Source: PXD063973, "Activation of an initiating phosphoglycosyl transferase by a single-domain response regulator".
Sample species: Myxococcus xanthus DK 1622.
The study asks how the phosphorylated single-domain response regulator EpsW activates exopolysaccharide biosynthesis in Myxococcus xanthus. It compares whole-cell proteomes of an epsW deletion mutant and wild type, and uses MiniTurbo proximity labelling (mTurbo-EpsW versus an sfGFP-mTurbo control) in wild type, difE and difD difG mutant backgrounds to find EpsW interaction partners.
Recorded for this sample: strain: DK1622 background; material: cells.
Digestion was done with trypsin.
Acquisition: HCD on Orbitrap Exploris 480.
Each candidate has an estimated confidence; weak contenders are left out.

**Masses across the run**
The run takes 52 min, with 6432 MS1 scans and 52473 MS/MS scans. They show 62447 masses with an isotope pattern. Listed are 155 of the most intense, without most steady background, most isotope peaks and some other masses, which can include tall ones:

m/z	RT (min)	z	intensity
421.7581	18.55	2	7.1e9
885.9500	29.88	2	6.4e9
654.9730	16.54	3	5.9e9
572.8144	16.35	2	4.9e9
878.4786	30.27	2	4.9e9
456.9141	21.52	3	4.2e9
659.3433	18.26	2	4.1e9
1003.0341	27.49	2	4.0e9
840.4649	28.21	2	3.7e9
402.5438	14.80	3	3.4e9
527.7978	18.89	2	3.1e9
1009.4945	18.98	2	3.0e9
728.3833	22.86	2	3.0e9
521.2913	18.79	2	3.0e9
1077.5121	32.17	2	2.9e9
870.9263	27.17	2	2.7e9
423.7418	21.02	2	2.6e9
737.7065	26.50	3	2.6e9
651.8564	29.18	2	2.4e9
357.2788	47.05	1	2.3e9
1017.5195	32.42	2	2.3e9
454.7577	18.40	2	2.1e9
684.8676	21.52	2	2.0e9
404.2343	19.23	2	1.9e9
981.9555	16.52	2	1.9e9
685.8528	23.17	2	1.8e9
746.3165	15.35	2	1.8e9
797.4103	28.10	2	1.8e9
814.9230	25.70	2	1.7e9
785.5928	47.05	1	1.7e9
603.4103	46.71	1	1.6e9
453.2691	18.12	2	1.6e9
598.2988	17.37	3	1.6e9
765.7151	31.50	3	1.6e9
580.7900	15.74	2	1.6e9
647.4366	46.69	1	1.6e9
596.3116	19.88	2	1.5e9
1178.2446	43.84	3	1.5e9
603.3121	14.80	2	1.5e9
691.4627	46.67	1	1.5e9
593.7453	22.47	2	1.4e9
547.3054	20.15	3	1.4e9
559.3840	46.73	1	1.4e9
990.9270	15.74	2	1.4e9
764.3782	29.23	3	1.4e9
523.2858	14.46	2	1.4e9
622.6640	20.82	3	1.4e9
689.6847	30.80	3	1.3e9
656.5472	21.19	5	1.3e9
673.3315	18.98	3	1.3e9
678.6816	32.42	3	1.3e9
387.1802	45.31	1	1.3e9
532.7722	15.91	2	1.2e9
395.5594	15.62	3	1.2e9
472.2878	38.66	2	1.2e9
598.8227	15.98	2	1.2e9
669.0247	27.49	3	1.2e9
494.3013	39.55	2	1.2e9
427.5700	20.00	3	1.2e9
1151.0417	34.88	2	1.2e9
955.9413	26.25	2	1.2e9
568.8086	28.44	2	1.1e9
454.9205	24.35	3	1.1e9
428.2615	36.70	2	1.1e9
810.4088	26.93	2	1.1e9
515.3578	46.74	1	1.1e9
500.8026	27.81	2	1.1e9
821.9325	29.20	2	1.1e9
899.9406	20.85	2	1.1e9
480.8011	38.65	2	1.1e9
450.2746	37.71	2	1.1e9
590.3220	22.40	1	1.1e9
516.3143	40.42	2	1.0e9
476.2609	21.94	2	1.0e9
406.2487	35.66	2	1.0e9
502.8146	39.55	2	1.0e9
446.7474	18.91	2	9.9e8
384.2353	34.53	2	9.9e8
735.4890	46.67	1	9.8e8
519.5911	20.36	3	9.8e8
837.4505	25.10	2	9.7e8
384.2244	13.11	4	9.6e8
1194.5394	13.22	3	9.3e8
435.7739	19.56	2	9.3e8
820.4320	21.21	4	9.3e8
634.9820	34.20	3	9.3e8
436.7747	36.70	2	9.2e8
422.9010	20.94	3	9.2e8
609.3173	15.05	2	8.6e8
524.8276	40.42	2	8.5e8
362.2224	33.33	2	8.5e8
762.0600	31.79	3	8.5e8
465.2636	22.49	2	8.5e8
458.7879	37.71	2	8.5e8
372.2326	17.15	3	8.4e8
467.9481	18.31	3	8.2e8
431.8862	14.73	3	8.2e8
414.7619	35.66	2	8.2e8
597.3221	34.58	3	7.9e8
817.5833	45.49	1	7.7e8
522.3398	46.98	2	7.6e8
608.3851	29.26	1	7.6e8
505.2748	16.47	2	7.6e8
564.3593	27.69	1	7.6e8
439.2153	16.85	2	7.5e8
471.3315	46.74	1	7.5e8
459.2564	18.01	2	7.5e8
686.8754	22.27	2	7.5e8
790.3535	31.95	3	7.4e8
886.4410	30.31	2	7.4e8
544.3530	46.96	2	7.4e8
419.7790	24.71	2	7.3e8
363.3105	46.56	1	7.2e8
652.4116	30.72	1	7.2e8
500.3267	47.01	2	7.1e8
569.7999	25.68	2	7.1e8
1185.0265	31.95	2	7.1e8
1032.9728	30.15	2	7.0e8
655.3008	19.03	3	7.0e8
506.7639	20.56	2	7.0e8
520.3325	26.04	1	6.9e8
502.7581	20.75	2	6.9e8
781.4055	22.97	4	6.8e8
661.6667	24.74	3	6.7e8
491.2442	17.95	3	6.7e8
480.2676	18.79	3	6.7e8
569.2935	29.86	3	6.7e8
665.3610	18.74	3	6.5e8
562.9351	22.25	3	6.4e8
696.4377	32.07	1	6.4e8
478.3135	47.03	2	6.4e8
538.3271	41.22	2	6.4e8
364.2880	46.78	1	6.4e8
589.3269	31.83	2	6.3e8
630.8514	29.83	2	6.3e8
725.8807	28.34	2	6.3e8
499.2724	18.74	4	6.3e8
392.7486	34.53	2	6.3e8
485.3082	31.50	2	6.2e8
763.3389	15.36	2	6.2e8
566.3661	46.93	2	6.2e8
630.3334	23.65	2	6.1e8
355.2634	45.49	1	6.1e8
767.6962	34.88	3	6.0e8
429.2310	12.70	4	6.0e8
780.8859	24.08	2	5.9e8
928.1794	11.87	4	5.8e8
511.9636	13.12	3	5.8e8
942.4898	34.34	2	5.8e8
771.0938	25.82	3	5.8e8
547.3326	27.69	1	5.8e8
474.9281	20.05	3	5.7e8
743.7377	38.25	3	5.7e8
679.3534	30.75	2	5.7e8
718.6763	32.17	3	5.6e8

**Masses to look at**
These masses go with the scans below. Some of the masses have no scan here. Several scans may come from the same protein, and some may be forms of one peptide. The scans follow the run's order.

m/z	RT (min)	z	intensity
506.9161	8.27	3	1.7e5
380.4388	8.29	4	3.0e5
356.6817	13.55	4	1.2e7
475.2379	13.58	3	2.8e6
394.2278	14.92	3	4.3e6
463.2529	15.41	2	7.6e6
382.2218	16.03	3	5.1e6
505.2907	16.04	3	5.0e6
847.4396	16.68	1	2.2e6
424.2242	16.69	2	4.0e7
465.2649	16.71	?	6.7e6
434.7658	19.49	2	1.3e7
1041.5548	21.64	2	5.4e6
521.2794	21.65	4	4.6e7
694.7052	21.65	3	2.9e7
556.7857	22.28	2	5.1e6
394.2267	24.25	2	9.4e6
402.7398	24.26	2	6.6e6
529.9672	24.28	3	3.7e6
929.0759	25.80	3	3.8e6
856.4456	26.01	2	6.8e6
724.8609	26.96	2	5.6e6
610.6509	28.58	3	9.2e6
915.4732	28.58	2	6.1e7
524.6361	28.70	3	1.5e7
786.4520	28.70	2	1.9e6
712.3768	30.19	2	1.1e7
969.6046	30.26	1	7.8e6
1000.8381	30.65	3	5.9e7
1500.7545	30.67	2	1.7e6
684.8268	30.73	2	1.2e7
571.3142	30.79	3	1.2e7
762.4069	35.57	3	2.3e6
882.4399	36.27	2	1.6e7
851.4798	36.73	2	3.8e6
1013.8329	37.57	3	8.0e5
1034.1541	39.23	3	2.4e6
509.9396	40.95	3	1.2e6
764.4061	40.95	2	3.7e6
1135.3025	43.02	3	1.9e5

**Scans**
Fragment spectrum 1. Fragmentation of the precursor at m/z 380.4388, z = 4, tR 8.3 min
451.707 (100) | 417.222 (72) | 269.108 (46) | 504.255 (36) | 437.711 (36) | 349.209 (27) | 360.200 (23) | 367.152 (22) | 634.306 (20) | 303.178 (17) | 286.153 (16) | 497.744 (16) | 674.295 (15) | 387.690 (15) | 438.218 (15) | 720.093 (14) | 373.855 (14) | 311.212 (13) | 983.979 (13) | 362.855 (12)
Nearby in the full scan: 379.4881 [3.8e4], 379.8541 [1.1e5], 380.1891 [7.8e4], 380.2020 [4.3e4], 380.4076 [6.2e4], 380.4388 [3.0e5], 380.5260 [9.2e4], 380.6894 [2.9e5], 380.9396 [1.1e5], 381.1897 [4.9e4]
Interpretation: MHHRPNELSGGQR, probability 99%
Protein: ABC transporter, ATP-binding protein (MXAN_4174, Q1D4S4)
Ion assignments: 269.108 b(2) | 286.153 y(2)-NH3 | 303.178 y(2) | 360.200 y(3) | 417.222 y(4) | 451.707 b(7)++ | 504.255 y(5)

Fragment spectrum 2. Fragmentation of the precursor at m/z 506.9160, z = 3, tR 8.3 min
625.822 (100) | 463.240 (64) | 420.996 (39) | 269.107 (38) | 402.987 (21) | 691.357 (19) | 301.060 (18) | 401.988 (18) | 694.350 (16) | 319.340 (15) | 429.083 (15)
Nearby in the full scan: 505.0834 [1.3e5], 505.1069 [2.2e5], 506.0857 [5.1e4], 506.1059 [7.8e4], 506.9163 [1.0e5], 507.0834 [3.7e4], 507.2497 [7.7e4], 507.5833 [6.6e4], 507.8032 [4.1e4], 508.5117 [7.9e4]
Interpretation: MHHRPNELSGGQR, probability 60%
Protein: ABC transporter, ATP-binding protein (MXAN_4174, Q1D4S4), if the peptide is right
Ion assignments: 269.107 b(2) | 463.240 y(12)+++ | 625.822 y(11)++ | 694.350 y(12)++

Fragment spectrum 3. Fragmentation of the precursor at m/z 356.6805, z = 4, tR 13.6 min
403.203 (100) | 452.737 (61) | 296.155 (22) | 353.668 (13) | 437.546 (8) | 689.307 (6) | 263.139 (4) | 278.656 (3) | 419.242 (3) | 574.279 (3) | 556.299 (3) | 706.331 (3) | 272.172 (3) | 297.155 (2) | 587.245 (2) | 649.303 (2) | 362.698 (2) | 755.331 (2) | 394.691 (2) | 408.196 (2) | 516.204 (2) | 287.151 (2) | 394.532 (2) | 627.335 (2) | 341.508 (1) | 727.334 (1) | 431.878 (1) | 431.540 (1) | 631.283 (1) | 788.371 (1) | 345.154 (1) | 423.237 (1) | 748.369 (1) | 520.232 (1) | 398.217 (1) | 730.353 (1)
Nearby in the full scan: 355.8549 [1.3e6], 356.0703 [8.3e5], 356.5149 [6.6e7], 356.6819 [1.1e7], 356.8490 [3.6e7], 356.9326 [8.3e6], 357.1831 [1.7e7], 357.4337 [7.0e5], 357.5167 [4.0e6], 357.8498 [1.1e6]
Interpretation: LERDDAPAHFPR, probability 90%
Protein: Peptidase homolog, M20 family (MXAN_0255, Q1DFN7)
Ion assignments: 272.172 y(2) | 278.656 y(4)++ | 362.698 y(6)++ | 394.532 y(10)+++ | 398.217 y(7)++ | 419.242 y(3) | 437.546 y(11)+++ | 556.299 y(4) | 627.335 y(5)

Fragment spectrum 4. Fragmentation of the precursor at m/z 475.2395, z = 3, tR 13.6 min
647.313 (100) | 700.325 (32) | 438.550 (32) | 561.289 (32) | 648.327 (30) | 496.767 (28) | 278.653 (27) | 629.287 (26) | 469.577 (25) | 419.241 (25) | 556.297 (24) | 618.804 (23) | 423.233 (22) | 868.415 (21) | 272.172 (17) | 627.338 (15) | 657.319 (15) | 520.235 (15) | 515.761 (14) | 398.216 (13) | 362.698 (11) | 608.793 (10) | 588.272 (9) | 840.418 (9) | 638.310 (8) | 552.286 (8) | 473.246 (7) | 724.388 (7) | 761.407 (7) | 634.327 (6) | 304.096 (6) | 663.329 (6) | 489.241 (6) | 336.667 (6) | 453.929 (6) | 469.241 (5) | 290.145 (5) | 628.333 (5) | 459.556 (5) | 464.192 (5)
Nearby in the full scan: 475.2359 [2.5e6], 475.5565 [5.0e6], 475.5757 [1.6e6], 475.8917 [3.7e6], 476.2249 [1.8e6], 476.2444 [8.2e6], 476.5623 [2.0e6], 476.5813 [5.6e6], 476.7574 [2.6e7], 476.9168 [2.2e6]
The same neutral mass as scan 3, in a different charge state and at about the same time. Recurring here: scan 3's y(2), y(3), y(4), y(4)++, y(5), y(6)++ and y(7)++.
Interpretation: LERDDAPAHFPR, probability 99%
Protein: Peptidase homolog, M20 family (MXAN_0255, Q1DFN7)
Ion assignments: 272.172 y(2) | 278.653 y(4)++ | 362.698 y(6)++ | 398.216 y(7)++ | 419.241 y(3) | 469.241 prec-H2O+++ | 556.297 y(4) | 627.338 y(5) | 629.287 b(5) | 700.325 b(6) | 724.388 y(6) | 840.418 a(8) | 868.415 b(8)

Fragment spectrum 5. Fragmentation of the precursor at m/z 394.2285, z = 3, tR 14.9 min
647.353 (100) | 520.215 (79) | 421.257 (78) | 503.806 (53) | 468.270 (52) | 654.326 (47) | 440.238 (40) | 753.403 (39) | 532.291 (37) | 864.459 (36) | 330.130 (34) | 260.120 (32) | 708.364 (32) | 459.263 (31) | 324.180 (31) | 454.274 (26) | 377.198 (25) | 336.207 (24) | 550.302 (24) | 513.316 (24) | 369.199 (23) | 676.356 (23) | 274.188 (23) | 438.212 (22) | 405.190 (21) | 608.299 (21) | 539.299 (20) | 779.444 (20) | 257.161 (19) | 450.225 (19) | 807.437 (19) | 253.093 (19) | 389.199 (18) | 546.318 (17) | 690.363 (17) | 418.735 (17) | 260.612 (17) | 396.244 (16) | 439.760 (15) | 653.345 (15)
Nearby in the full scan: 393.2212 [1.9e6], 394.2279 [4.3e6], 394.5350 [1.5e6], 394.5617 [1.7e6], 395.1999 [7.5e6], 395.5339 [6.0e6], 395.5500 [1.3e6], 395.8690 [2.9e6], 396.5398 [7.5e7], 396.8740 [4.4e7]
Interpretation: VKVEVVHSGVGA, probability 35%
Protein: Translation initiation factor IF-2 (infB, Q1DAM6), if the peptide is right
Ion assignments: 396.244 b(7)++ | 439.760 b(8)++ | 459.263 b(9)-H2O++ | 468.270 b(9)++ | 532.291 y(11)-H2O++ | 546.318 b(11)++

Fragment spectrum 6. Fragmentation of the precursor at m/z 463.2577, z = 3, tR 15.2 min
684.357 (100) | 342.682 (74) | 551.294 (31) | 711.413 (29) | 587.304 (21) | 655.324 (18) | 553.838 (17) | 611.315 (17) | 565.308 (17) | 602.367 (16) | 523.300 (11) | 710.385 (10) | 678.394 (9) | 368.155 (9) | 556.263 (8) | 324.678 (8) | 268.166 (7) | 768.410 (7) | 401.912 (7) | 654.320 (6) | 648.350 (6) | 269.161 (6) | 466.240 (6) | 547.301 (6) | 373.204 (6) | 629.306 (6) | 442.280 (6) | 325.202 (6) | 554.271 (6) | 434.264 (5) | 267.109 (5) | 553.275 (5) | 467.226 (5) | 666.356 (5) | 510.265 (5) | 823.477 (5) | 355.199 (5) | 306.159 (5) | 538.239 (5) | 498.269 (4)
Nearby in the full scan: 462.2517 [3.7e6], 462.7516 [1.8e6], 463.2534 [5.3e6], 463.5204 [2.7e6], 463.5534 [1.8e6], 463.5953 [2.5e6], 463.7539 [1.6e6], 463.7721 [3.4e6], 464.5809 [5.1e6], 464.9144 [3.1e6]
Interpretation: GGHTLVLVTHEPK, probability 90%
Protein: ABC transporter, ATP-binding protein (MXAN_4174, Q1D4S4)
Ion assignments: 306.159 y(5)++ | 355.199 y(3)-H2O | 373.204 y(3) | 466.240 b(5) | 510.265 y(4) | 547.301 b(6)-H2O | 565.308 b(6) | 611.315 y(5) | 678.394 b(7) | 710.385 y(6) | 823.477 y(7)

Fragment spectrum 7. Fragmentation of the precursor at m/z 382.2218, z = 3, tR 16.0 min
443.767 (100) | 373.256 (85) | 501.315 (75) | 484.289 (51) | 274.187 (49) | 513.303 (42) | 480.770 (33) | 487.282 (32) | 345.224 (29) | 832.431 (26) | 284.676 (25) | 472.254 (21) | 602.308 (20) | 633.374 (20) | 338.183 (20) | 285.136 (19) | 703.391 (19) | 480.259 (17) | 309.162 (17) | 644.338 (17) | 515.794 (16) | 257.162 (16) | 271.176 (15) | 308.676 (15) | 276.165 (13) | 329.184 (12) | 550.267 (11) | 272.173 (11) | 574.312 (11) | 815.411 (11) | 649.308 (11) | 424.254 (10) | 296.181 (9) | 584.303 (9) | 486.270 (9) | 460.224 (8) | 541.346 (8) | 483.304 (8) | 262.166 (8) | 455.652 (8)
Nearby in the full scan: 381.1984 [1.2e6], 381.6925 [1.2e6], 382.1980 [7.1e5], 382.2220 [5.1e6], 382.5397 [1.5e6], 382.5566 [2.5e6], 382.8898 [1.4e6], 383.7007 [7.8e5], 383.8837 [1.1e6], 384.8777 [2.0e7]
Interpretation: ALKEAMQVVR, probability 99%
Protein: Peptidase homolog, M20 family (MXAN_0255, Q1DFN7)
Ion assignments: 257.162 y(2)-NH3 | 274.187 y(2) | 329.184 int(KEA) | 373.256 y(3) | 424.254 b(4)-H2O | 460.224 int(KEAM) | 472.254 y(8)-NH3++ | 480.770 y(8)++ | 483.304 y(4)-H2O | 484.289 y(4)-NH3 | 501.315 y(4) | 513.303 b(5) | 644.338 b(6) | 703.391 y(6) | 815.411 y(7)-NH3 | 832.431 y(7)

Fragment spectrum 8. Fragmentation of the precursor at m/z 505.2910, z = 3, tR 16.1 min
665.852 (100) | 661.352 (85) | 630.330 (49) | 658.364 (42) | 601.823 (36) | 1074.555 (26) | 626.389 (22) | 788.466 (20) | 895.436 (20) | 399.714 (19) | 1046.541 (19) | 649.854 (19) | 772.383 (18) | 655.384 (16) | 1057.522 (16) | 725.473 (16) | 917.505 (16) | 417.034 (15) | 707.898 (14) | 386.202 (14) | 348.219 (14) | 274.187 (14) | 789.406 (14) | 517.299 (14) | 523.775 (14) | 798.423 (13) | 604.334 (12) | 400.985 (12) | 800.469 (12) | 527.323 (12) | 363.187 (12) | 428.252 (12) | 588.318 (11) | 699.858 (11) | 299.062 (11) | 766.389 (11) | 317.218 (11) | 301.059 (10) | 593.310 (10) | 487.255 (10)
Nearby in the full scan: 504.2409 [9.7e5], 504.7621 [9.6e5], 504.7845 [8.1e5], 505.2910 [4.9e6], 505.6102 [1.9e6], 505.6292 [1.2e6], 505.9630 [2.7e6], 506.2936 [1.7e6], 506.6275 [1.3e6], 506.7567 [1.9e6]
Interpretation: VVIKADVQGSAEAVK, probability 99%
Protein: Translation initiation factor IF-2 (infB, Q1DAM6)
Ion assignments: 317.218 y(3) | 386.202 y(8)-H2O++ | 428.252 y(4)-H2O | 517.299 y(5) | 593.310 y(12)-NH3++ | 601.823 y(12)++ | 604.334 y(6) | 626.389 b(6) | 649.854 y(13)-NH3++ | 658.364 y(13)++ | 661.352 y(7) | 707.898 y(14)++ | 772.383 y(8)-NH3 | 789.406 y(8) | 1057.522 y(11)-NH3

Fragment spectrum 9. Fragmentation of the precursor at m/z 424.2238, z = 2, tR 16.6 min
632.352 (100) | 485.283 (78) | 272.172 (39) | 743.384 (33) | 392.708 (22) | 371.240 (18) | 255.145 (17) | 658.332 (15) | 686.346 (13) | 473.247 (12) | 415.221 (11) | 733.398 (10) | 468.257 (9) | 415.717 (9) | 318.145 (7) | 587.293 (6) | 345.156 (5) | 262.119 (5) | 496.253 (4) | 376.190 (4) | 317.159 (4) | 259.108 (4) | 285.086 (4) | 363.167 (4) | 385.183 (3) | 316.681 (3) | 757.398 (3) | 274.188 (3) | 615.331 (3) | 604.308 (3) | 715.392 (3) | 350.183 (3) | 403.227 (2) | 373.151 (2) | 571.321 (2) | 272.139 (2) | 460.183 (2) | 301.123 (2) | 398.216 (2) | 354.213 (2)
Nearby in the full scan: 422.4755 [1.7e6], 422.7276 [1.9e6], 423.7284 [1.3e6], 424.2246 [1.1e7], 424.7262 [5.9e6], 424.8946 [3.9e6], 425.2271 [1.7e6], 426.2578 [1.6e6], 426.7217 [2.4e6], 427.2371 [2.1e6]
Interpretation: NTFNVPR, probability 99%
Protein: Translation initiation factor IF-2 (infB, Q1DAM6)
Ion assignments: 255.145 y(2)-NH3 | 262.119 int(FN) | 272.172 y(2) | 316.681 y(5)++ | 345.156 b(3)-H2O | 354.213 y(3)-NH3 | 363.167 b(3) | 371.240 y(3) | 415.221 prec-H2O++ | 460.183 b(4)-NH3 | 468.257 y(4)-NH3 | 485.283 y(4) | 615.331 y(5)-NH3 | 632.352 y(5) | 715.392 y(6)-H2O | 733.398 y(6)

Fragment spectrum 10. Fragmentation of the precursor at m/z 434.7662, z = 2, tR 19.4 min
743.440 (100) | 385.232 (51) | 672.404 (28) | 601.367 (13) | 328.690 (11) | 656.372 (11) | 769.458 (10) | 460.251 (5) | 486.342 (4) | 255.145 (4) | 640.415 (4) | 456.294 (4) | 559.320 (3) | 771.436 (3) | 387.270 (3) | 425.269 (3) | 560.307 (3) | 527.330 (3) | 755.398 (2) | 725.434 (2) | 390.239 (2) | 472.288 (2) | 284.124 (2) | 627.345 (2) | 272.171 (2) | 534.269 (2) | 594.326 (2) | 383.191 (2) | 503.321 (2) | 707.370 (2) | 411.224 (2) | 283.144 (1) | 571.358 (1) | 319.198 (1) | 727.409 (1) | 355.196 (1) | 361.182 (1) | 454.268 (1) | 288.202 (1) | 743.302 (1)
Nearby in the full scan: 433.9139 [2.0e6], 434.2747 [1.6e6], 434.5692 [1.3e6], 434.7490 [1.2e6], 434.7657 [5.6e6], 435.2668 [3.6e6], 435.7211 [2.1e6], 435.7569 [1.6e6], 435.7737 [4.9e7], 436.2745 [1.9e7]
Interpretation: VPADVVLR, probability 99%
Protein: Peptidase homolog, M20 family (MXAN_0255, Q1DFN7)
Ion assignments: 284.124 int(PAD) | 288.202 y(2) | 355.196 a(4) | 383.191 b(4) | 385.232 y(7)++ | 387.270 y(3) | 486.342 y(4) | 601.367 y(5) | 672.404 y(6) | 769.458 y(7)

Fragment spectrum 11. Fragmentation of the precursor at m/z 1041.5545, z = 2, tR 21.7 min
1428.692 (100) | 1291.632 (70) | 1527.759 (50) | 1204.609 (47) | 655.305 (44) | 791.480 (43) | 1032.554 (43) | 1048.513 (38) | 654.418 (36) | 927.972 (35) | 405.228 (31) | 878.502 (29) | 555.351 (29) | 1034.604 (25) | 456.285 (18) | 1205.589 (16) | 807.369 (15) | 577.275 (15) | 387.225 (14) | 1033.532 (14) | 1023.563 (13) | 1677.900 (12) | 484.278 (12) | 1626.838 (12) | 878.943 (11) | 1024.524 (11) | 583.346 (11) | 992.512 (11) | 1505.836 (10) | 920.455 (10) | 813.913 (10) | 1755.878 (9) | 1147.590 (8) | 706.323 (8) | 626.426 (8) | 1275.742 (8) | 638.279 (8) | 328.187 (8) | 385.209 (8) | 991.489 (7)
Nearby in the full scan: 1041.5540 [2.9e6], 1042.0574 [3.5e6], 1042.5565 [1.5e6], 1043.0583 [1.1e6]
Interpretation: VKVEVVHSGVGAITEGDVMR, probability 99%
Protein: Translation initiation factor IF-2 (infB, Q1DAM6)
Ion assignments: 328.187 int(VEV) | 405.228 y(3) | 456.285 b(4) | 555.351 b(5) | 577.275 y(5) | 626.426 a(6) | 654.418 b(6) | 706.323 y(6) | 791.480 b(7) | 807.369 y(7) | 813.913 y(16)++ | 878.502 b(8) | 920.455 y(8) | 927.972 y(18)++ | 991.489 y(9) | 1032.554 prec-H2O++ | 1034.604 b(10) | 1048.513 y(10) | 1147.590 y(11) | 1204.609 y(12) | 1275.742 b(13) | 1291.632 y(13) | 1428.692 y(14) | 1505.836 b(15) | 1527.759 y(15) | 1626.838 y(16) | 1677.900 b(17) | 1755.878 y(17)

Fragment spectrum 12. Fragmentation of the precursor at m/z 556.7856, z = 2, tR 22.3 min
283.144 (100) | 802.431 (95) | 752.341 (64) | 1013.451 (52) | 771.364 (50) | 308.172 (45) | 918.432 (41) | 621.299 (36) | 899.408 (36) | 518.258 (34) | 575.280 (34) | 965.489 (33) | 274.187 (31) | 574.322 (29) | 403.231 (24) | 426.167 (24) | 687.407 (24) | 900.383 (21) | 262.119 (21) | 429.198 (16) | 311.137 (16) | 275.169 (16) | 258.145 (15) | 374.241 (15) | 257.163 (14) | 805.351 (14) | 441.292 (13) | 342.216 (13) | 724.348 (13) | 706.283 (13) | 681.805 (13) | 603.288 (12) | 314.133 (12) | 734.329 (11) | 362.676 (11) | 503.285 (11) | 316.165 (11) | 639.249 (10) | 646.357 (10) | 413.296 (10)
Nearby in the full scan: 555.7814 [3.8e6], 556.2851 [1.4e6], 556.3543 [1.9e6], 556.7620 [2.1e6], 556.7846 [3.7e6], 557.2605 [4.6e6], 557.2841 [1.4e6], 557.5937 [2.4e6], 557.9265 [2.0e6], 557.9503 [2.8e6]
Interpretation: FYDLAEVQK, probability 99%
Protein: Peptidase homolog, M20 family (MXAN_0255, Q1DFN7)
Ion assignments: 257.163 y(2)-H2O | 258.145 y(2)-NH3 | 275.169 y(2) | 283.144 a(2) | 311.137 b(2) | 374.241 y(3) | 426.167 b(3) | 429.198 int(DLAE) | 503.285 y(4) | 574.322 y(5) | 687.407 y(6) | 802.431 y(7) | 965.489 y(8)

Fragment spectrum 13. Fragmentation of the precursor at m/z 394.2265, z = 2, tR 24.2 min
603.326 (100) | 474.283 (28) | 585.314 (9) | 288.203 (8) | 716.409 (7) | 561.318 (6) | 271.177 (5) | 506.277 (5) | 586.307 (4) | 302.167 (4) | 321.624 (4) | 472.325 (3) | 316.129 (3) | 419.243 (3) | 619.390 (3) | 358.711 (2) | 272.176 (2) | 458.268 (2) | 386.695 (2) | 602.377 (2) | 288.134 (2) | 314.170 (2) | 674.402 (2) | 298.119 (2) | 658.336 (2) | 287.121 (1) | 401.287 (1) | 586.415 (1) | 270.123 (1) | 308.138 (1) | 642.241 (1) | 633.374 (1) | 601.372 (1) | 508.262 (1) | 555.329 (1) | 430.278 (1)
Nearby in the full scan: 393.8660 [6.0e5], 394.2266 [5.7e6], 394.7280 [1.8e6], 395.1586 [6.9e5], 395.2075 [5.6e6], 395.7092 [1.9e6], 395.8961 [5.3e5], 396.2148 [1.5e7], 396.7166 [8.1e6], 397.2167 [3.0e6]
Interpretation: [-17.0265]-QGFAILR, probability 90%
Protein: Peptidase homolog, M20 family (MXAN_0255, Q1DFN7)
Ion assignments: 271.177 y(2)-NH3 | 288.134 a(3) | 288.203 y(2) | 298.119 b(3)-H2O | 316.129 b(3) | 401.287 y(3) | 472.325 y(4) | 619.390 y(5)

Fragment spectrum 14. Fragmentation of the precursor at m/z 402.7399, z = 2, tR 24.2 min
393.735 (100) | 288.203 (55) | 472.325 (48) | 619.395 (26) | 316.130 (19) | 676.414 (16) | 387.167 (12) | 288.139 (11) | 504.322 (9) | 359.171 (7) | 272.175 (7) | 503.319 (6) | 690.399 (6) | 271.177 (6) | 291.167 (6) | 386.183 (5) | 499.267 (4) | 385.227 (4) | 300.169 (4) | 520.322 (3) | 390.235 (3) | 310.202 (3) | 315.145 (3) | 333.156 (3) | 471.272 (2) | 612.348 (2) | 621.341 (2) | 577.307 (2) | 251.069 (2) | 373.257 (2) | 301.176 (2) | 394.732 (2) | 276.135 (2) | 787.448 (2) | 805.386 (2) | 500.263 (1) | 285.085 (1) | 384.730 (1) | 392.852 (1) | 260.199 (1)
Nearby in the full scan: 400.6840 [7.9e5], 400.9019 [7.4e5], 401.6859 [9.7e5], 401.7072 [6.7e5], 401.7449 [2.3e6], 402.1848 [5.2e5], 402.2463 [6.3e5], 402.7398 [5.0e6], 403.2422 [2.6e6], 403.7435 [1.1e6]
Compared with scan 13, the neutral mass is about 17.03 Da heavier. Recurring here: scan 13's y(2), y(4) and y(5). Shifted by that mass: scan 13's b(3) to 333.156.
Interpretation: QGFAILR, probability 98%
Protein: Peptidase homolog, M20 family (MXAN_0255, Q1DFN7)
Ion assignments: 271.177 y(2)-NH3 | 276.135 int(GFA) | 288.203 y(2) | 310.202 y(5)++ | 315.145 b(3)-H2O | 316.130 b(3)-NH3 | 333.156 b(3) | 386.183 b(4)-H2O | 387.167 b(4)-NH3 | 393.735 prec-H2O++ | 472.325 y(4) | 499.267 b(5)-H2O | 612.348 b(6)-H2O | 619.395 y(5) | 676.414 y(6)

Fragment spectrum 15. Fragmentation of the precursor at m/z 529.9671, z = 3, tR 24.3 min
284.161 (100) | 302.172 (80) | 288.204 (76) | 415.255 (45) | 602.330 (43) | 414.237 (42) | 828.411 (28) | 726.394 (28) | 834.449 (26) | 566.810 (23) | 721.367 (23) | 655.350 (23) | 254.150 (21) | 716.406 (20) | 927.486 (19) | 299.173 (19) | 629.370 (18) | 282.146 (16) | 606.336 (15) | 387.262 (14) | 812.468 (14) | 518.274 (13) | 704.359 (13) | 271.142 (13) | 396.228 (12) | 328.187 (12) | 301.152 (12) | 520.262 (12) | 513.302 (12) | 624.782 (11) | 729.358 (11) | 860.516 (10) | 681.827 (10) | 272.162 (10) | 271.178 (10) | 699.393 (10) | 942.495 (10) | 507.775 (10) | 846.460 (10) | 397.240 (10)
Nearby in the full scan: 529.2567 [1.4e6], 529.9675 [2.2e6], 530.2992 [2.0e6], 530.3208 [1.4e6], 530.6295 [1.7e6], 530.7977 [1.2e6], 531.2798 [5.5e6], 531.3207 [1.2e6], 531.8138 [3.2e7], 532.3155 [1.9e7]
Interpretation: LGTIAGAAVLDGVM[+15.9949]KR, probability 90%
Protein: Translation initiation factor IF-2 (infB, Q1DAM6)
Ion assignments: 254.150 b(3)-H2O | 272.162 b(3) | 513.302 b(6) | 566.810 y(11)++ | 602.330 y(12)++ | 606.336 y(5) | 721.367 y(6) | 834.449 y(7)

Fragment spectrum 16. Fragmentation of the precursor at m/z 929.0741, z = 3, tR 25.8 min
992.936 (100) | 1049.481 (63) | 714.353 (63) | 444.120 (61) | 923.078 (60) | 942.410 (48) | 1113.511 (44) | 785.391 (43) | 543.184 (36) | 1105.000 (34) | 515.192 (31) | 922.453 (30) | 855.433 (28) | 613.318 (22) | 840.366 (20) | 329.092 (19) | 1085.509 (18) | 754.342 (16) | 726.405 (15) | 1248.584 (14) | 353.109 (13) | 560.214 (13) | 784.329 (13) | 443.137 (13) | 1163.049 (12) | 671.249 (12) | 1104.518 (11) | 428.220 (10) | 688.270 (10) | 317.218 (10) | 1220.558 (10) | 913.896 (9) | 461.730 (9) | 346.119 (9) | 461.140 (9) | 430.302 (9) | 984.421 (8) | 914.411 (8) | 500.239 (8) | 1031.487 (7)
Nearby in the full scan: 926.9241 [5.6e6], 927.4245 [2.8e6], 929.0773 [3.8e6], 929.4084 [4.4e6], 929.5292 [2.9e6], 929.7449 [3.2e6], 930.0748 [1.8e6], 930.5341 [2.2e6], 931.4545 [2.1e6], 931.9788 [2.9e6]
Interpretation: QGC[+57.0215]DVQITGFGDMQYYHAPNEQAR, probability 99%
Protein: Peptidase homolog, M20 family (MXAN_0255, Q1DFN7)
Ion assignments: 329.092 b(3)-NH3 | 346.119 b(3) | 443.137 b(4)-H2O | 444.120 b(4)-NH3 | 461.140 b(4) | 461.730 y(8)++ | 543.184 b(5)-NH3 | 560.214 b(5) | 671.249 b(6)-NH3 | 688.270 b(6) | 714.353 y(6) | 754.342 y(12)++ | 784.329 b(7)-NH3 | 785.391 y(7) | 840.366 y(14)++ | 913.896 y(15)++ | 922.453 y(8) | 923.078 prec-H2O+++ | 942.410 y(16)++ | 984.421 y(17)-NH3++ | 992.936 y(17)++ | 1049.481 y(18)++ | 1085.509 y(9) | 1104.518 y(19)-H2O++ | 1105.000 y(19)-NH3++ | 1113.511 y(19)++ | 1163.049 y(20)++ | 1220.558 y(21)++ | 1248.584 y(10)

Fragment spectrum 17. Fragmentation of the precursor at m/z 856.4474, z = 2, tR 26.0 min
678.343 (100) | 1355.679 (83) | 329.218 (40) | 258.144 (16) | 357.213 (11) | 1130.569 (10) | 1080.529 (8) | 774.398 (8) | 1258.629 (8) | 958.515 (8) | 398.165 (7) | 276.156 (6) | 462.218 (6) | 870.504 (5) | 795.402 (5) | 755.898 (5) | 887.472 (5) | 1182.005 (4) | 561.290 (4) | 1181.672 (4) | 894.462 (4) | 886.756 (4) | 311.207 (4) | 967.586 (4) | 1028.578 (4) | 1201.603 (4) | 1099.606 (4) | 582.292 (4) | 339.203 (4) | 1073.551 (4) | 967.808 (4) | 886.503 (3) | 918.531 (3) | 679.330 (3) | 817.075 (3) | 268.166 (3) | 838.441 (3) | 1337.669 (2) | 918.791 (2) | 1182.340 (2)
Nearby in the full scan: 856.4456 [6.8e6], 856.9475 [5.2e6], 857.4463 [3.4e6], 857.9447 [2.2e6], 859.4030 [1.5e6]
Interpretation: LSGVPGAGDAINVVADEK, probability 99%
Protein: Translation initiation factor IF-2 (infB, Q1DAM6)
Ion assignments: 258.144 b(3) | 276.156 y(2) | 329.218 a(4) | 339.203 b(4)-H2O | 357.213 b(4) | 398.165 int(PGAGD) | 462.218 y(4) | 561.290 y(5) | 678.343 y(14)++ | 774.398 y(7) | 958.515 y(9) | 1073.551 y(10) | 1130.569 y(11) | 1201.603 y(12) | 1258.629 y(13) | 1337.669 y(14)-H2O | 1355.679 y(14)

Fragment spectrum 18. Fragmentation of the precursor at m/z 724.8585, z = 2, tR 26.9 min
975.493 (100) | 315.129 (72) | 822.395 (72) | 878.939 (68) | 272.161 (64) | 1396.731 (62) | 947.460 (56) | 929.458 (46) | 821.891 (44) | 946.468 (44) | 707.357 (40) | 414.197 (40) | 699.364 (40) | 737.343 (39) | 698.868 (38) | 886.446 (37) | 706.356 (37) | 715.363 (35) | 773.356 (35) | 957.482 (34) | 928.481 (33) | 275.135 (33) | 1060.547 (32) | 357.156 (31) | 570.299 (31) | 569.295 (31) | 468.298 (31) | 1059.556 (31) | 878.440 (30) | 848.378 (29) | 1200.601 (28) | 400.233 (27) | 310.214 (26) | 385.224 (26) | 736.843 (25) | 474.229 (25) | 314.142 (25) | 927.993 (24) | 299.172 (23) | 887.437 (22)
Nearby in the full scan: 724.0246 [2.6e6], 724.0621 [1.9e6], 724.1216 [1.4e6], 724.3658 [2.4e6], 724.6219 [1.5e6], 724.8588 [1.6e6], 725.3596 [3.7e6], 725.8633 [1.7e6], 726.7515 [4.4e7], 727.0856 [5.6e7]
Interpretation: TVAMGTATDVLNAGGA, probability 90%
Protein: ABC transporter, ATP-binding protein (MXAN_4174, Q1D4S4)
Ion assignments: 272.161 b(3) | 275.135 y(4) | 848.378 b(9) | 929.458 b(10)-H2O | 947.460 b(10) | 1060.547 b(11)
Probably mixed in: DAQVLGLSTDSEFVHHAWR (3+, m/z 723.35): 315.129 b(3) | 414.197 b(4) | 569.295 y(4) | 706.356 y(5)

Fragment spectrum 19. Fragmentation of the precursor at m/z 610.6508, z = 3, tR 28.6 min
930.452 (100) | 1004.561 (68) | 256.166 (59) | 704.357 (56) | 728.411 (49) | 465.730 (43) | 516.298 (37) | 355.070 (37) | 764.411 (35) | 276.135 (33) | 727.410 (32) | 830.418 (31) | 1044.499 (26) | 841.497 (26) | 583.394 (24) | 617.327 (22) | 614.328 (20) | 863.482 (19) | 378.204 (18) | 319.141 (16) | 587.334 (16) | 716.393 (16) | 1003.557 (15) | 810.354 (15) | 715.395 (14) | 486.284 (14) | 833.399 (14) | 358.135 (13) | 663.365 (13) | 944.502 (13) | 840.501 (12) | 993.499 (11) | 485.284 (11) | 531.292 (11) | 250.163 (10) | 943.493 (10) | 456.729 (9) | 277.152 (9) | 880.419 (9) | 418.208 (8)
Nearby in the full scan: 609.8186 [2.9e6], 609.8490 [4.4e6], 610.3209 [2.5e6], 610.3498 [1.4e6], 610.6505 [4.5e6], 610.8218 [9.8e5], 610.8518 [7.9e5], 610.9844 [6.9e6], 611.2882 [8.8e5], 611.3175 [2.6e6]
Interpretation: GVVLGFNVNPESGAEAAAK, probability 90%
Protein: Translation initiation factor IF-2 (infB, Q1DAM6)
Ion assignments: 256.166 b(3) | 319.141 int(GFN) | 418.208 int(GFNV) | 456.729 y(10)-H2O++ | 465.730 y(10)++ | 617.327 y(7) | 704.357 y(8) | 833.399 y(9) | 930.452 y(10) | 1044.499 y(11)
Probably mixed in: TIYILEVNPR (2+, m/z 609.35): 378.204 b(3) | 485.284 y(4) | 614.328 y(5) | 727.410 y(6) | 1003.557 y(8)

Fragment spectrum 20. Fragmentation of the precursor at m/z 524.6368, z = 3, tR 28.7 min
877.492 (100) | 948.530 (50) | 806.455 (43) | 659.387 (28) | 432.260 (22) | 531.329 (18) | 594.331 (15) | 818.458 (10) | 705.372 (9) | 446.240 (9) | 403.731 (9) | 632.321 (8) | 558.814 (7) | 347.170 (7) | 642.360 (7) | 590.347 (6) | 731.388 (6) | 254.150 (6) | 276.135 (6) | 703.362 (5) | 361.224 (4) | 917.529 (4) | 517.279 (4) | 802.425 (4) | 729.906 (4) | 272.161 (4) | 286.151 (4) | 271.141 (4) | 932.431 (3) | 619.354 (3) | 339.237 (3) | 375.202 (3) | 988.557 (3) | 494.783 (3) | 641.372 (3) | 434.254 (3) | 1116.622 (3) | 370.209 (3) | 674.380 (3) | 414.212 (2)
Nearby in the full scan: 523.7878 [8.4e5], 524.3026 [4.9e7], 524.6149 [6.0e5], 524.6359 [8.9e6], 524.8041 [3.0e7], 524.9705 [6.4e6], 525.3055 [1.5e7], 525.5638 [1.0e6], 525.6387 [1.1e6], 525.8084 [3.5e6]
Relative to scan 15, this peptide measures about 15.99 Da lighter. Recurring here: scan 15's b(3). Moved by the same mass, divided by the ion's charge: that scan's y(5) to 590.347, y(6) to 705.372, y(7) to 818.458, y(11)++ to 558.814, y(12)++ to 594.331.
Interpretation: LGTIAGAAVLDGVMKR, probability 99%
Protein: Translation initiation factor IF-2 (infB, Q1DAM6)
Ion assignments: 254.150 b(3)-H2O | 272.161 b(3) | 434.254 y(3) | 494.783 y(9)++ | 558.814 y(11)++ | 590.347 y(5) | 594.331 y(12)++ | 642.360 y(13)-NH3++ | 705.372 y(6) | 729.906 y(15)++ | 818.458 y(7) | 917.529 y(8) | 988.557 y(9) | 1116.622 y(11)

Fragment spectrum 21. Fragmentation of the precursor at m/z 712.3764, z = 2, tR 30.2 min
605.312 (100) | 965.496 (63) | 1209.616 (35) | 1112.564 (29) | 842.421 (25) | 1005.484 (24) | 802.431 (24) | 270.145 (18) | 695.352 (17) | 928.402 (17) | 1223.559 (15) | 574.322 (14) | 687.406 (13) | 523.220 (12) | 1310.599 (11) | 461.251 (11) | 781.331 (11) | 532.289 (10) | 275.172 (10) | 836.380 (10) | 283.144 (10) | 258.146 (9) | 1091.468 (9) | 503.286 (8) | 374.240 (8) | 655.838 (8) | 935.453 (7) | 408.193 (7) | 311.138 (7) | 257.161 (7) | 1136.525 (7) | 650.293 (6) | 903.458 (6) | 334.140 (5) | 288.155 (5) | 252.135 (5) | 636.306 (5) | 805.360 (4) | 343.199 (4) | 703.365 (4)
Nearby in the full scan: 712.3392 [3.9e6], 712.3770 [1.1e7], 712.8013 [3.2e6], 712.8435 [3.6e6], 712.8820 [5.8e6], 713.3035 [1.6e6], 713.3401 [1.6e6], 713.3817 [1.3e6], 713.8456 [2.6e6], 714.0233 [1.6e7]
Against scan 12, this peptide measures about 311.18 Da heavier. Shared peaks include scan 12's y(2), y(3), y(4), y(5), y(6), y(7) and y(8).
Interpretation: LTPFYDLAEVQK, probability 99%
Protein: Peptidase homolog, M20 family (MXAN_0255, Q1DFN7)
Ion assignments: 257.161 y(2)-H2O | 258.146 y(2)-NH3 | 275.172 y(2) | 283.144 int(FY-CO) | 311.138 int(FY) | 374.240 y(3) | 408.193 int(PFY) | 503.286 y(4) | 523.220 int(PFYD) | 574.322 y(5) | 605.312 y(10)++ | 636.306 int(PFYDL) | 655.838 y(11)++ | 687.406 y(6) | 802.431 y(7) | 903.458 b(8)-H2O | 965.496 y(8) | 1112.564 y(9) | 1209.616 y(10)
Probably mixed in: LSSMYFYAWQK (2+, m/z 712.34): 288.155 b(3) | 461.251 y(3) | 532.289 y(4) | 695.352 y(5) | 842.421 y(6) | 1005.484 y(7) | 1136.525 y(8) | 1223.559 y(9)

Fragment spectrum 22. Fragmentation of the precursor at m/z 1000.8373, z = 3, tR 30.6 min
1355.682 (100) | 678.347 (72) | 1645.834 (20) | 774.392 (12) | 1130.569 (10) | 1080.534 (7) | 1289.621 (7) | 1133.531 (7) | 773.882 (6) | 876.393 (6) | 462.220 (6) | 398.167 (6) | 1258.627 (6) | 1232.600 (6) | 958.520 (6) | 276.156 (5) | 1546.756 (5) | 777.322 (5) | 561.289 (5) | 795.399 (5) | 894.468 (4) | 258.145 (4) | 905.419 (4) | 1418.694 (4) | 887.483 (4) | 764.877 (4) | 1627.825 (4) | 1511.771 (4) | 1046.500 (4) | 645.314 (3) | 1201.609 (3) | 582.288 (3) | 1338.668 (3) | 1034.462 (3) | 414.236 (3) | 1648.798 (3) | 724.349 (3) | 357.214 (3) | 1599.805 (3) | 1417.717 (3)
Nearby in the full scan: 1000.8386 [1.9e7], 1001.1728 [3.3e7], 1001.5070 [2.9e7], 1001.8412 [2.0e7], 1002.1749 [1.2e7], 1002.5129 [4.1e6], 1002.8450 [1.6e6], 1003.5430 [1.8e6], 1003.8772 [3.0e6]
Against scan 17, this peptide measures about 1288.61 Da heavier. Recurring here: scan 17's y(5), y(7), y(9), y(11), y(12), y(13), y(14) and y(14)++. Moved by the same mass: that scan's b(3) to 1546.756 (b(15) here), b(4) to 1645.834 (b(16) here).
Interpretation: EVKPGYC[+57.0215]AEVVGLSGVPGAGDAINVVADEK, probability 99%
Protein: Translation initiation factor IF-2 (infB, Q1DAM6)
Ion assignments: 258.145 y(2)-H2O | 276.156 y(2) | 357.214 b(3) | 398.167 int(PGAGD) | 462.220 y(4) | 561.289 y(5) | 645.314 b(12)++ | 678.347 y(14)++ | 764.877 b(15)-H2O++ | 773.882 b(15)++ | 774.392 y(7) | 887.483 y(8) | 905.419 b(8) | 958.520 y(9) | 1034.462 b(9) | 1130.569 y(11) | 1133.531 b(10) | 1201.609 y(12) | 1232.600 b(11) | 1258.627 y(13) | 1289.621 b(12) | 1355.682 y(14) | 1418.694 b(29)-H2O++ | 1511.771 y(16) | 1546.756 b(15) | 1627.825 b(16)-H2O | 1645.834 b(16)

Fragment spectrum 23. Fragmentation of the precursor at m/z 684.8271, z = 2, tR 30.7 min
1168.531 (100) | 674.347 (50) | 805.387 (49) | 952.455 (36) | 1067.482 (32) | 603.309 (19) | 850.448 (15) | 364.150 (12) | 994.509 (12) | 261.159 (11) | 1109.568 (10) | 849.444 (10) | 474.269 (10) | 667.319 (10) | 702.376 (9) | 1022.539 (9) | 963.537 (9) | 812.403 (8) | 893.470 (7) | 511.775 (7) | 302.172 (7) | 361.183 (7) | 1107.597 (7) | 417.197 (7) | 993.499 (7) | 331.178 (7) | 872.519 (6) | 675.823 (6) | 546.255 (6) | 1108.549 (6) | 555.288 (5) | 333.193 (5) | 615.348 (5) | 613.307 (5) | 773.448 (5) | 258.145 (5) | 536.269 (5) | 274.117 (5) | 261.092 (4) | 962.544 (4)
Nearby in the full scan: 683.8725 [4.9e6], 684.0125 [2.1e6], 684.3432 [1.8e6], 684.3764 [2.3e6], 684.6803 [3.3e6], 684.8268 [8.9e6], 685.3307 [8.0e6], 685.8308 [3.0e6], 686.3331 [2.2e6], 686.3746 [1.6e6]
Interpretation: TVTDFMAELDAR, probability 99%
Protein: Peptidase homolog, M20 family (MXAN_0255, Q1DFN7)
Ion assignments: 302.172 b(3) | 361.183 y(3) | 364.150 int(TDF) | 417.197 b(4) | 474.269 y(4) | 546.255 b(5)-H2O | 603.309 y(5) | 674.347 y(6) | 675.823 prec-H2O++ | 805.387 y(7) | 952.455 y(8) | 1067.482 y(9) | 1168.531 y(10)

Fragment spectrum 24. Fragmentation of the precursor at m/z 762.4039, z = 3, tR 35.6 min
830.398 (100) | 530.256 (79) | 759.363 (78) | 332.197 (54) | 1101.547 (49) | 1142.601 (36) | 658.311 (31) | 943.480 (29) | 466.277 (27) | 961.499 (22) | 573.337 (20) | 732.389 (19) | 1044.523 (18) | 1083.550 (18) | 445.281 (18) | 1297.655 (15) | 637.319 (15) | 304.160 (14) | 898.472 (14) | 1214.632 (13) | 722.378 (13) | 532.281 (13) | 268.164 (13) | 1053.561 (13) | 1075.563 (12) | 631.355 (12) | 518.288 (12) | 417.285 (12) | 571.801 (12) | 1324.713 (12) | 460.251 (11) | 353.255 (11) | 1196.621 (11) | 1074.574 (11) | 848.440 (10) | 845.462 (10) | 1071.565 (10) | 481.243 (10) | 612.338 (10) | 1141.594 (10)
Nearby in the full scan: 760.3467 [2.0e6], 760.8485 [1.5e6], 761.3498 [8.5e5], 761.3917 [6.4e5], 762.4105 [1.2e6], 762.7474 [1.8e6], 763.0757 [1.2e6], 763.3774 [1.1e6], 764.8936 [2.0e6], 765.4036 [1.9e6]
Interpretation: FALLGAGPTAATLGTLATQPEER, probability 90%
Protein: Lipoprotein (MXAN_5700, Q1D0I5)
Ion assignments: 304.160 y(2) | 332.197 b(3) | 417.285 a(4) | 445.281 b(4) | 530.256 y(4) | 573.337 b(6) | 658.311 y(5) | 759.363 y(6) | 830.398 y(7) | 943.480 y(8) | 1044.523 y(9) | 1053.561 b(12)-H2O | 1071.565 b(12) | 1083.550 y(10)-H2O | 1101.547 y(10) | 1196.621 y(11)-H2O | 1214.632 y(11) | 1297.655 y(12)-H2O | 1324.713 b(15)-H2O

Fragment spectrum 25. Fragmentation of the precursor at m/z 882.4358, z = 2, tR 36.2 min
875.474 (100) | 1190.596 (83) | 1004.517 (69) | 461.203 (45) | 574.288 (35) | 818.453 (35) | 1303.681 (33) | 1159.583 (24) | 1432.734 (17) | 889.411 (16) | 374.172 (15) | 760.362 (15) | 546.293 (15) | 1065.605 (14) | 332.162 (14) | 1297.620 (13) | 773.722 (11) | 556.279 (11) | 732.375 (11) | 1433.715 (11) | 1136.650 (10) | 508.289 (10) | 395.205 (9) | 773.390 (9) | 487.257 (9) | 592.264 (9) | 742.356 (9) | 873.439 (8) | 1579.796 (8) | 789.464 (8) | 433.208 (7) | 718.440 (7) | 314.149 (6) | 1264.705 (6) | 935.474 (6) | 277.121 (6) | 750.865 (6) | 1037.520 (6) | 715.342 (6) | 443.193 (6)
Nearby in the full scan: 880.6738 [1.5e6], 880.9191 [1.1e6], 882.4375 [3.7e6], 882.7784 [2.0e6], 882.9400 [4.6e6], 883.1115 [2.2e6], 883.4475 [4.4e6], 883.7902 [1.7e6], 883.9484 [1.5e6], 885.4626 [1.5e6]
Interpretation: SPFELWEGPGGVLYGR, probability 90%
Protein: Peptidase homolog, M20 family (MXAN_0255, Q1DFN7)
Ion assignments: 277.121 int(FE) | 314.149 b(3)-H2O | 332.162 b(3) | 374.172 int(PFE) | 395.205 y(3) | 433.208 a(4) | 443.193 b(4)-H2O | 461.203 b(4) | 487.257 int(PFEL) | 508.289 y(4) | 546.293 a(5) | 556.279 b(5)-H2O | 574.288 b(5) | 732.375 a(6) | 742.356 b(6)-H2O | 760.362 b(6) | 818.453 y(8) | 873.439 prec-H2O++ | 875.474 y(9) | 889.411 b(7) | 1004.517 y(10) | 1190.596 y(11) | 1303.681 y(12) | 1432.734 y(13) | 1579.796 y(14)
Probably mixed in: ELADAQAYLAGLYPLR (2+, m/z 882.47): 789.464 y(7) | 1065.605 y(9) | 1136.650 y(10) | 1264.705 y(11)

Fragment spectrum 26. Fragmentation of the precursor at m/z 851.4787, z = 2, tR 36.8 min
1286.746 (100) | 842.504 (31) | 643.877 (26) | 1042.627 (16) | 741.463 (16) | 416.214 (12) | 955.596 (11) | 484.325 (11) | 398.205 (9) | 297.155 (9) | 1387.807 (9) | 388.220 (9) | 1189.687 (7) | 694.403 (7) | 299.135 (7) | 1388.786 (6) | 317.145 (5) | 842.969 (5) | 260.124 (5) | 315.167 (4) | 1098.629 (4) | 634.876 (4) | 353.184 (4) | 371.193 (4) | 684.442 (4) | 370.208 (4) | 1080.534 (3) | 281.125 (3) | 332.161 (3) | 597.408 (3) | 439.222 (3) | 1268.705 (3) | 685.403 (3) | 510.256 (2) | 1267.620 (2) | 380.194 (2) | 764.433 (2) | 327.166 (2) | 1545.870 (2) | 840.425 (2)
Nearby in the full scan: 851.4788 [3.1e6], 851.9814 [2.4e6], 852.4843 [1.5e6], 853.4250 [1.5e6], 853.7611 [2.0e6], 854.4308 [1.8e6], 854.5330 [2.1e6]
Interpretation: GVSATPFSLTGSLPLVR, probability 99%
Protein: Peptidase homolog, M20 family (MXAN_0255, Q1DFN7)
Ion assignments: 260.124 int(SAT) | 297.155 b(4)-H2O | 315.167 b(4) | 332.161 int(PFS) | 388.220 a(5) | 398.205 b(5)-H2O | 416.214 b(5) | 484.325 y(4) | 597.408 y(5) | 634.876 y(12)-H2O++ | 643.877 y(12)++ | 684.442 y(6) | 685.403 y(13)-H2O++ | 694.403 y(13)++ | 741.463 y(7) | 764.433 y(15)-H2O++ | 842.504 y(8) | 842.969 prec-NH3++ | 955.596 y(9) | 1042.627 y(10) | 1189.687 y(11) | 1286.746 y(12) | 1387.807 y(13) | 1545.870 y(15)

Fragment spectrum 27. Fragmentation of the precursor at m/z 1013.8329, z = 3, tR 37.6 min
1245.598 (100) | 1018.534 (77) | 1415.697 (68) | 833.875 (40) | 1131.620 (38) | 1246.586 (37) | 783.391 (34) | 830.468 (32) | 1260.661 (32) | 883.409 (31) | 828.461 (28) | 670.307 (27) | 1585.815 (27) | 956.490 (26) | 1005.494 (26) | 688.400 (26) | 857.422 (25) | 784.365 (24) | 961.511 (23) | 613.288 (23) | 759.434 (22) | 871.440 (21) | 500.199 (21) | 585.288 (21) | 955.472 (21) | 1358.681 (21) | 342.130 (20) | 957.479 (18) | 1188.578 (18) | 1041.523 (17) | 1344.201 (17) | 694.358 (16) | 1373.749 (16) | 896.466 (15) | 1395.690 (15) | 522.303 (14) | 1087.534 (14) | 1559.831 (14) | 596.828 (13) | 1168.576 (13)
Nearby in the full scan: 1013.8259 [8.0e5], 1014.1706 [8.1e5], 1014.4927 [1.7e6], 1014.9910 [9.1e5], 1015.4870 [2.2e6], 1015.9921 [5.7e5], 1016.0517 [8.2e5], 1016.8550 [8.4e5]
Interpretation: VTGVGGHSGMPQNC[+57.0215]VNALELGMAASLELAR, probability 90%
Protein: Peptidase homolog, M20 family (MXAN_0255, Q1DFN7)
Ion assignments: 688.400 y(6) | 759.434 y(7) | 830.468 y(8) | 833.875 b(17)++ | 883.409 b(10) | 957.479 y(18)-H2O++ | 961.511 y(9) | 1018.534 y(10) | 1131.620 y(11) | 1260.661 y(12) | 1373.749 y(13)

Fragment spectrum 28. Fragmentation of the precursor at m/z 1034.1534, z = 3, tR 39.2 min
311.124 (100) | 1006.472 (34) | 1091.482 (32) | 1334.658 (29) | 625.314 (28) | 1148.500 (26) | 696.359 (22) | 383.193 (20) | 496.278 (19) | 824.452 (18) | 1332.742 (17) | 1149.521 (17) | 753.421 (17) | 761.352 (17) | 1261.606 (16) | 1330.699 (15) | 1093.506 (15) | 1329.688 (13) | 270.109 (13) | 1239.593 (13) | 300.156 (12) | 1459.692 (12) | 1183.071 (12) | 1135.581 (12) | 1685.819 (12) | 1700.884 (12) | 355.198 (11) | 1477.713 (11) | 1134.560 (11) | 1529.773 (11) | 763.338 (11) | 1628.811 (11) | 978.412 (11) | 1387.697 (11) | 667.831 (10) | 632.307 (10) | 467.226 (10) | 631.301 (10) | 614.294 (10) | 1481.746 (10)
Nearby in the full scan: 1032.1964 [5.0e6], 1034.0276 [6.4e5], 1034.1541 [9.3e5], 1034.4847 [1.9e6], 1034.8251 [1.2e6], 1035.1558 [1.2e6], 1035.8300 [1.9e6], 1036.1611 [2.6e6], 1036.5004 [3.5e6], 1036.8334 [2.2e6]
Interpretation: EVAQGFEC[+57.0215]GIGIESFNDLKPGDIIEAYE, probability 90%
Protein: Translation initiation factor IF-2 (infB, Q1DAM6)
Ion assignments: 270.109 int(PGD) | 300.156 b(3) | 311.124 y(2) | 383.193 int(PGDI) | 467.226 b(5)-H2O | 496.278 int(PGDII) | 614.294 b(6)-H2O | 632.307 b(6) | 761.352 b(7) | 978.412 b(9) | 1006.472 y(9) | 1091.482 b(10) | 1134.560 y(10) | 1148.500 b(11) | 1261.606 b(12) | 1459.692 y(13)-NH3 | 1477.713 y(27)-NH3++

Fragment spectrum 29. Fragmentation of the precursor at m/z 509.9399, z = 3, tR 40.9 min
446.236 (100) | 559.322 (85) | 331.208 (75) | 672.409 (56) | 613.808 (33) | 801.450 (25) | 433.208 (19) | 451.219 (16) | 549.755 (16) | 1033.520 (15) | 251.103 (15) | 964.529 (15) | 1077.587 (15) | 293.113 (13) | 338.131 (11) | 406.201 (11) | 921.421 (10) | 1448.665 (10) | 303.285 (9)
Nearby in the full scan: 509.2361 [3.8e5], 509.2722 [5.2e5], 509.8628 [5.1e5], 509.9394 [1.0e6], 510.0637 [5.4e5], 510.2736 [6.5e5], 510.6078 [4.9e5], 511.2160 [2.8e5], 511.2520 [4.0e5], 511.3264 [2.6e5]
Interpretation: SYSIIYELIDGVR, probability 99%
Protein: Translation initiation factor IF-2 (infB, Q1DAM6)
Ion assignments: 251.103 b(2) | 293.113 int(YE) | 331.208 y(3) | 338.131 b(3) | 406.201 int(IYE) | 433.208 b(4)-H2O | 446.236 y(4) | 451.219 b(4) | 559.322 y(5) | 672.409 y(6) | 801.450 y(7) | 964.529 y(8) | 1077.587 y(9)

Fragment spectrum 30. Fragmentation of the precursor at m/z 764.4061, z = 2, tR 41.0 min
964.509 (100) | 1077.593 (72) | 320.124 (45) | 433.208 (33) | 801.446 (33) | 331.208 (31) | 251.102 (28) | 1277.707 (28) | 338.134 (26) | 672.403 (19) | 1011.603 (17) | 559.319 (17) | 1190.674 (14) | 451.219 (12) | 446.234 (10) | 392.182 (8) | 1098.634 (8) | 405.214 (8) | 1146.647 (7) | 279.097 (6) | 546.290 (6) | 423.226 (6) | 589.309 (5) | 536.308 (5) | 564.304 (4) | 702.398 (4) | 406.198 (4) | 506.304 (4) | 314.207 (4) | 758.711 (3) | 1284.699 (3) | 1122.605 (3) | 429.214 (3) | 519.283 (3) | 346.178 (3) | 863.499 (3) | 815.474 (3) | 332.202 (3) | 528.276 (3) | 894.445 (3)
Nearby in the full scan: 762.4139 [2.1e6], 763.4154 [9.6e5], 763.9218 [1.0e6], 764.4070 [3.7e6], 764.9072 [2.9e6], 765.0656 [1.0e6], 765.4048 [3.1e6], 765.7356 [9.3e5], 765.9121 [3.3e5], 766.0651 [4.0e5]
Same neutral mass as scan 29, at another charge and at about the same time. Recurring here: that scan's b(4), y(3), y(4), y(5), y(6), y(7), y(8) and y(9).
Interpretation: SYSIIYELIDGVR, probability 99%
Protein: Translation initiation factor IF-2 (infB, Q1DAM6)
Ion assignments: 251.102 b(2) | 314.207 int(SII) | 320.124 b(3)-H2O | 331.208 y(3) | 338.134 b(3) | 406.198 int(IYE) | 423.226 a(4) | 433.208 b(4)-H2O | 446.234 y(4) | 451.219 b(4) | 519.283 int(IIYE) | 536.308 a(5) | 546.290 b(5)-H2O | 559.319 y(5) | 564.304 b(5) | 672.403 y(6) | 801.446 y(7) | 964.509 y(8) | 1077.593 y(9) | 1190.674 y(10) | 1277.707 y(11)
Probably mixed in: ELWSPVLLWAGGAK (2+, m/z 763.92): 429.214 b(3) | 589.309 y(6) | 815.474 y(8) | 1011.603 y(10) | 1098.634 y(11)

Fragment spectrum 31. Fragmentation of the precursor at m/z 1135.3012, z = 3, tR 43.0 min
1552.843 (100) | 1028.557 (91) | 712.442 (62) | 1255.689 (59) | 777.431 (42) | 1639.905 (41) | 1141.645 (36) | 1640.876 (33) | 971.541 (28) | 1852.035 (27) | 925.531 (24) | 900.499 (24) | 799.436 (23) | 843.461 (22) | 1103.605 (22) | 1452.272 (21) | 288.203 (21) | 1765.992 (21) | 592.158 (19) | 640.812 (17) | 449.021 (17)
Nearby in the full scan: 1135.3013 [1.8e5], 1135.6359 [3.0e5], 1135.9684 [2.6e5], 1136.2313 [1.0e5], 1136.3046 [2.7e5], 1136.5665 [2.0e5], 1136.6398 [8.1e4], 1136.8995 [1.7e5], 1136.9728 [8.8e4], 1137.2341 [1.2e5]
Interpretation: TELLDNLKPGTVLGLSLSPTVNLGAGMPVLDLR, probability 90%
Protein: Lipoprotein (MXAN_5700, Q1D0I5)
Ion assignments: 288.203 y(2) | 712.442 y(6) | 843.461 y(7) | 900.499 y(8) | 971.541 y(9) | 1028.557 y(10) | 1141.645 y(11) | 1255.689 y(12) | 1552.843 y(15) | 1639.905 y(16) | 1852.035 b(18)

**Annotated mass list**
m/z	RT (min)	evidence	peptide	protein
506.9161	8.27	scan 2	MHHRPNELSGGQR (uncertain)	ABC transporter, ATP-binding protein (Q1D4S4), if the peptide is right
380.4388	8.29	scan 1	MHHRPNELSGGQR	ABC transporter, ATP-binding protein (Q1D4S4)
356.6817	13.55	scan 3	LERDDAPAHFPR	Peptidase homolog, M20 family (Q1DFN7)
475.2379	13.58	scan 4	LERDDAPAHFPR	Peptidase homolog, M20 family (Q1DFN7)
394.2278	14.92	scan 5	VKVEVVHSGVGA (only a guess)	infB, if the peptide is right
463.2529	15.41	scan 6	GGHTLVLVTHEPK	ABC transporter, ATP-binding protein (Q1D4S4)
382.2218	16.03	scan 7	ALKEAMQVVR	Peptidase homolog, M20 family (Q1DFN7)
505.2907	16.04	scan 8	VVIKADVQGSAEAVK	infB
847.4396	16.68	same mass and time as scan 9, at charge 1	NTFNVPR	infB
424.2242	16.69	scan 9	NTFNVPR	infB
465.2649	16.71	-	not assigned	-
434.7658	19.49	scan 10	VPADVVLR	Peptidase homolog, M20 family (Q1DFN7)
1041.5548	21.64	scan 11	VKVEVVHSGVGAITEGDVMR	infB
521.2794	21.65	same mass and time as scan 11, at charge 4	VKVEVVHSGVGAITEGDVMR	infB
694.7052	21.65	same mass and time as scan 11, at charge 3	VKVEVVHSGVGAITEGDVMR	infB
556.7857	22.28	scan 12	FYDLAEVQK	Peptidase homolog, M20 family (Q1DFN7)
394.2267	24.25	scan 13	[-17.0265]-QGFAILR	Peptidase homolog, M20 family (Q1DFN7)
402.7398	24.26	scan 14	QGFAILR	Peptidase homolog, M20 family (Q1DFN7)
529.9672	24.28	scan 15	LGTIAGAAVLDGVM[+15.9949]KR	infB
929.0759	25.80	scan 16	QGC[+57.0215]DVQITGFGDMQYYHAPNEQAR	Peptidase homolog, M20 family (Q1DFN7)
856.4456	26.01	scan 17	LSGVPGAGDAINVVADEK	infB
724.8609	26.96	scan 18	TVAMGTATDVLNAGGA	ABC transporter, ATP-binding protein (Q1D4S4)
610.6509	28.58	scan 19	GVVLGFNVNPESGAEAAAK	infB
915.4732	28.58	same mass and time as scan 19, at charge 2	GVVLGFNVNPESGAEAAAK	infB
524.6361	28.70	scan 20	LGTIAGAAVLDGVMKR	infB
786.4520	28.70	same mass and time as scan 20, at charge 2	LGTIAGAAVLDGVMKR	infB
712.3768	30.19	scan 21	LTPFYDLAEVQK	Peptidase homolog, M20 family (Q1DFN7)
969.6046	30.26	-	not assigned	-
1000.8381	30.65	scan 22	EVKPGYC[+57.0215]AEVVGLSGVPGAGDAINVVADEK	infB
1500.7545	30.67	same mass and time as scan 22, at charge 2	EVKPGYC[+57.0215]AEVVGLSGVPGAGDAINVVADEK	infB
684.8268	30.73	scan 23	TVTDFMAELDAR	Peptidase homolog, M20 family (Q1DFN7)
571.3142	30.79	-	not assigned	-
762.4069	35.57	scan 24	FALLGAGPTAATLGTLATQPEER	Lipoprotein (Q1D0I5)
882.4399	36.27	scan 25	SPFELWEGPGGVLYGR	Peptidase homolog, M20 family (Q1DFN7)
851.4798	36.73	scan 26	GVSATPFSLTGSLPLVR	Peptidase homolog, M20 family (Q1DFN7)
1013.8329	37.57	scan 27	VTGVGGHSGMPQNC[+57.0215]VNALELGMAASLELAR	Peptidase homolog, M20 family (Q1DFN7)
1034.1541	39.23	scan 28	EVAQGFEC[+57.0215]GIGIESFNDLKPGDIIEAYE	infB
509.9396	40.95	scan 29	SYSIIYELIDGVR	infB
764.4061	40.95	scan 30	SYSIIYELIDGVR	infB
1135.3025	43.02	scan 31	TELLDNLKPGTVLGLSLSPTVNLGAGMPVLDLR	Lipoprotein (Q1D0I5)

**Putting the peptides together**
- Scans 1, 6 and 18: 3 peptides of ABC transporter, ATP-binding protein (MXAN_4174, Q1D4S4). These scans cover residues 144-156, 199-211 and 235-250 of its 250 residues. Scan 2 may belong here too.
- Scans 3, 4, 7, 10, 12, 13, 14, 16, 21, 23, 25, 26 and 27: 11 peptides of Peptidase homolog, M20 family (MXAN_0255, Q1DFN7). These scans cover residues 107-122, 211-240, 278-285, 290-325, 359-385, 390-413 and 419-425 of its 431 residues.
- Scans 8, 9, 11, 15, 17, 19, 20, 22, 28, 29 and 30: 9 peptides of Translation initiation factor IF-2 (infB, Q1DAM6). These scans cover residues 800-829, 873-887, 898-917, 923-941, 949-961, 984-1006 and 1036-1063 of its 1072 residues. Scan 5 may belong here too.
- Scans 24 and 31: 2 peptides of Lipoprotein (MXAN_5700, Q1D0I5). These scans cover residues 186-208 and 333-365 of its 551 residues.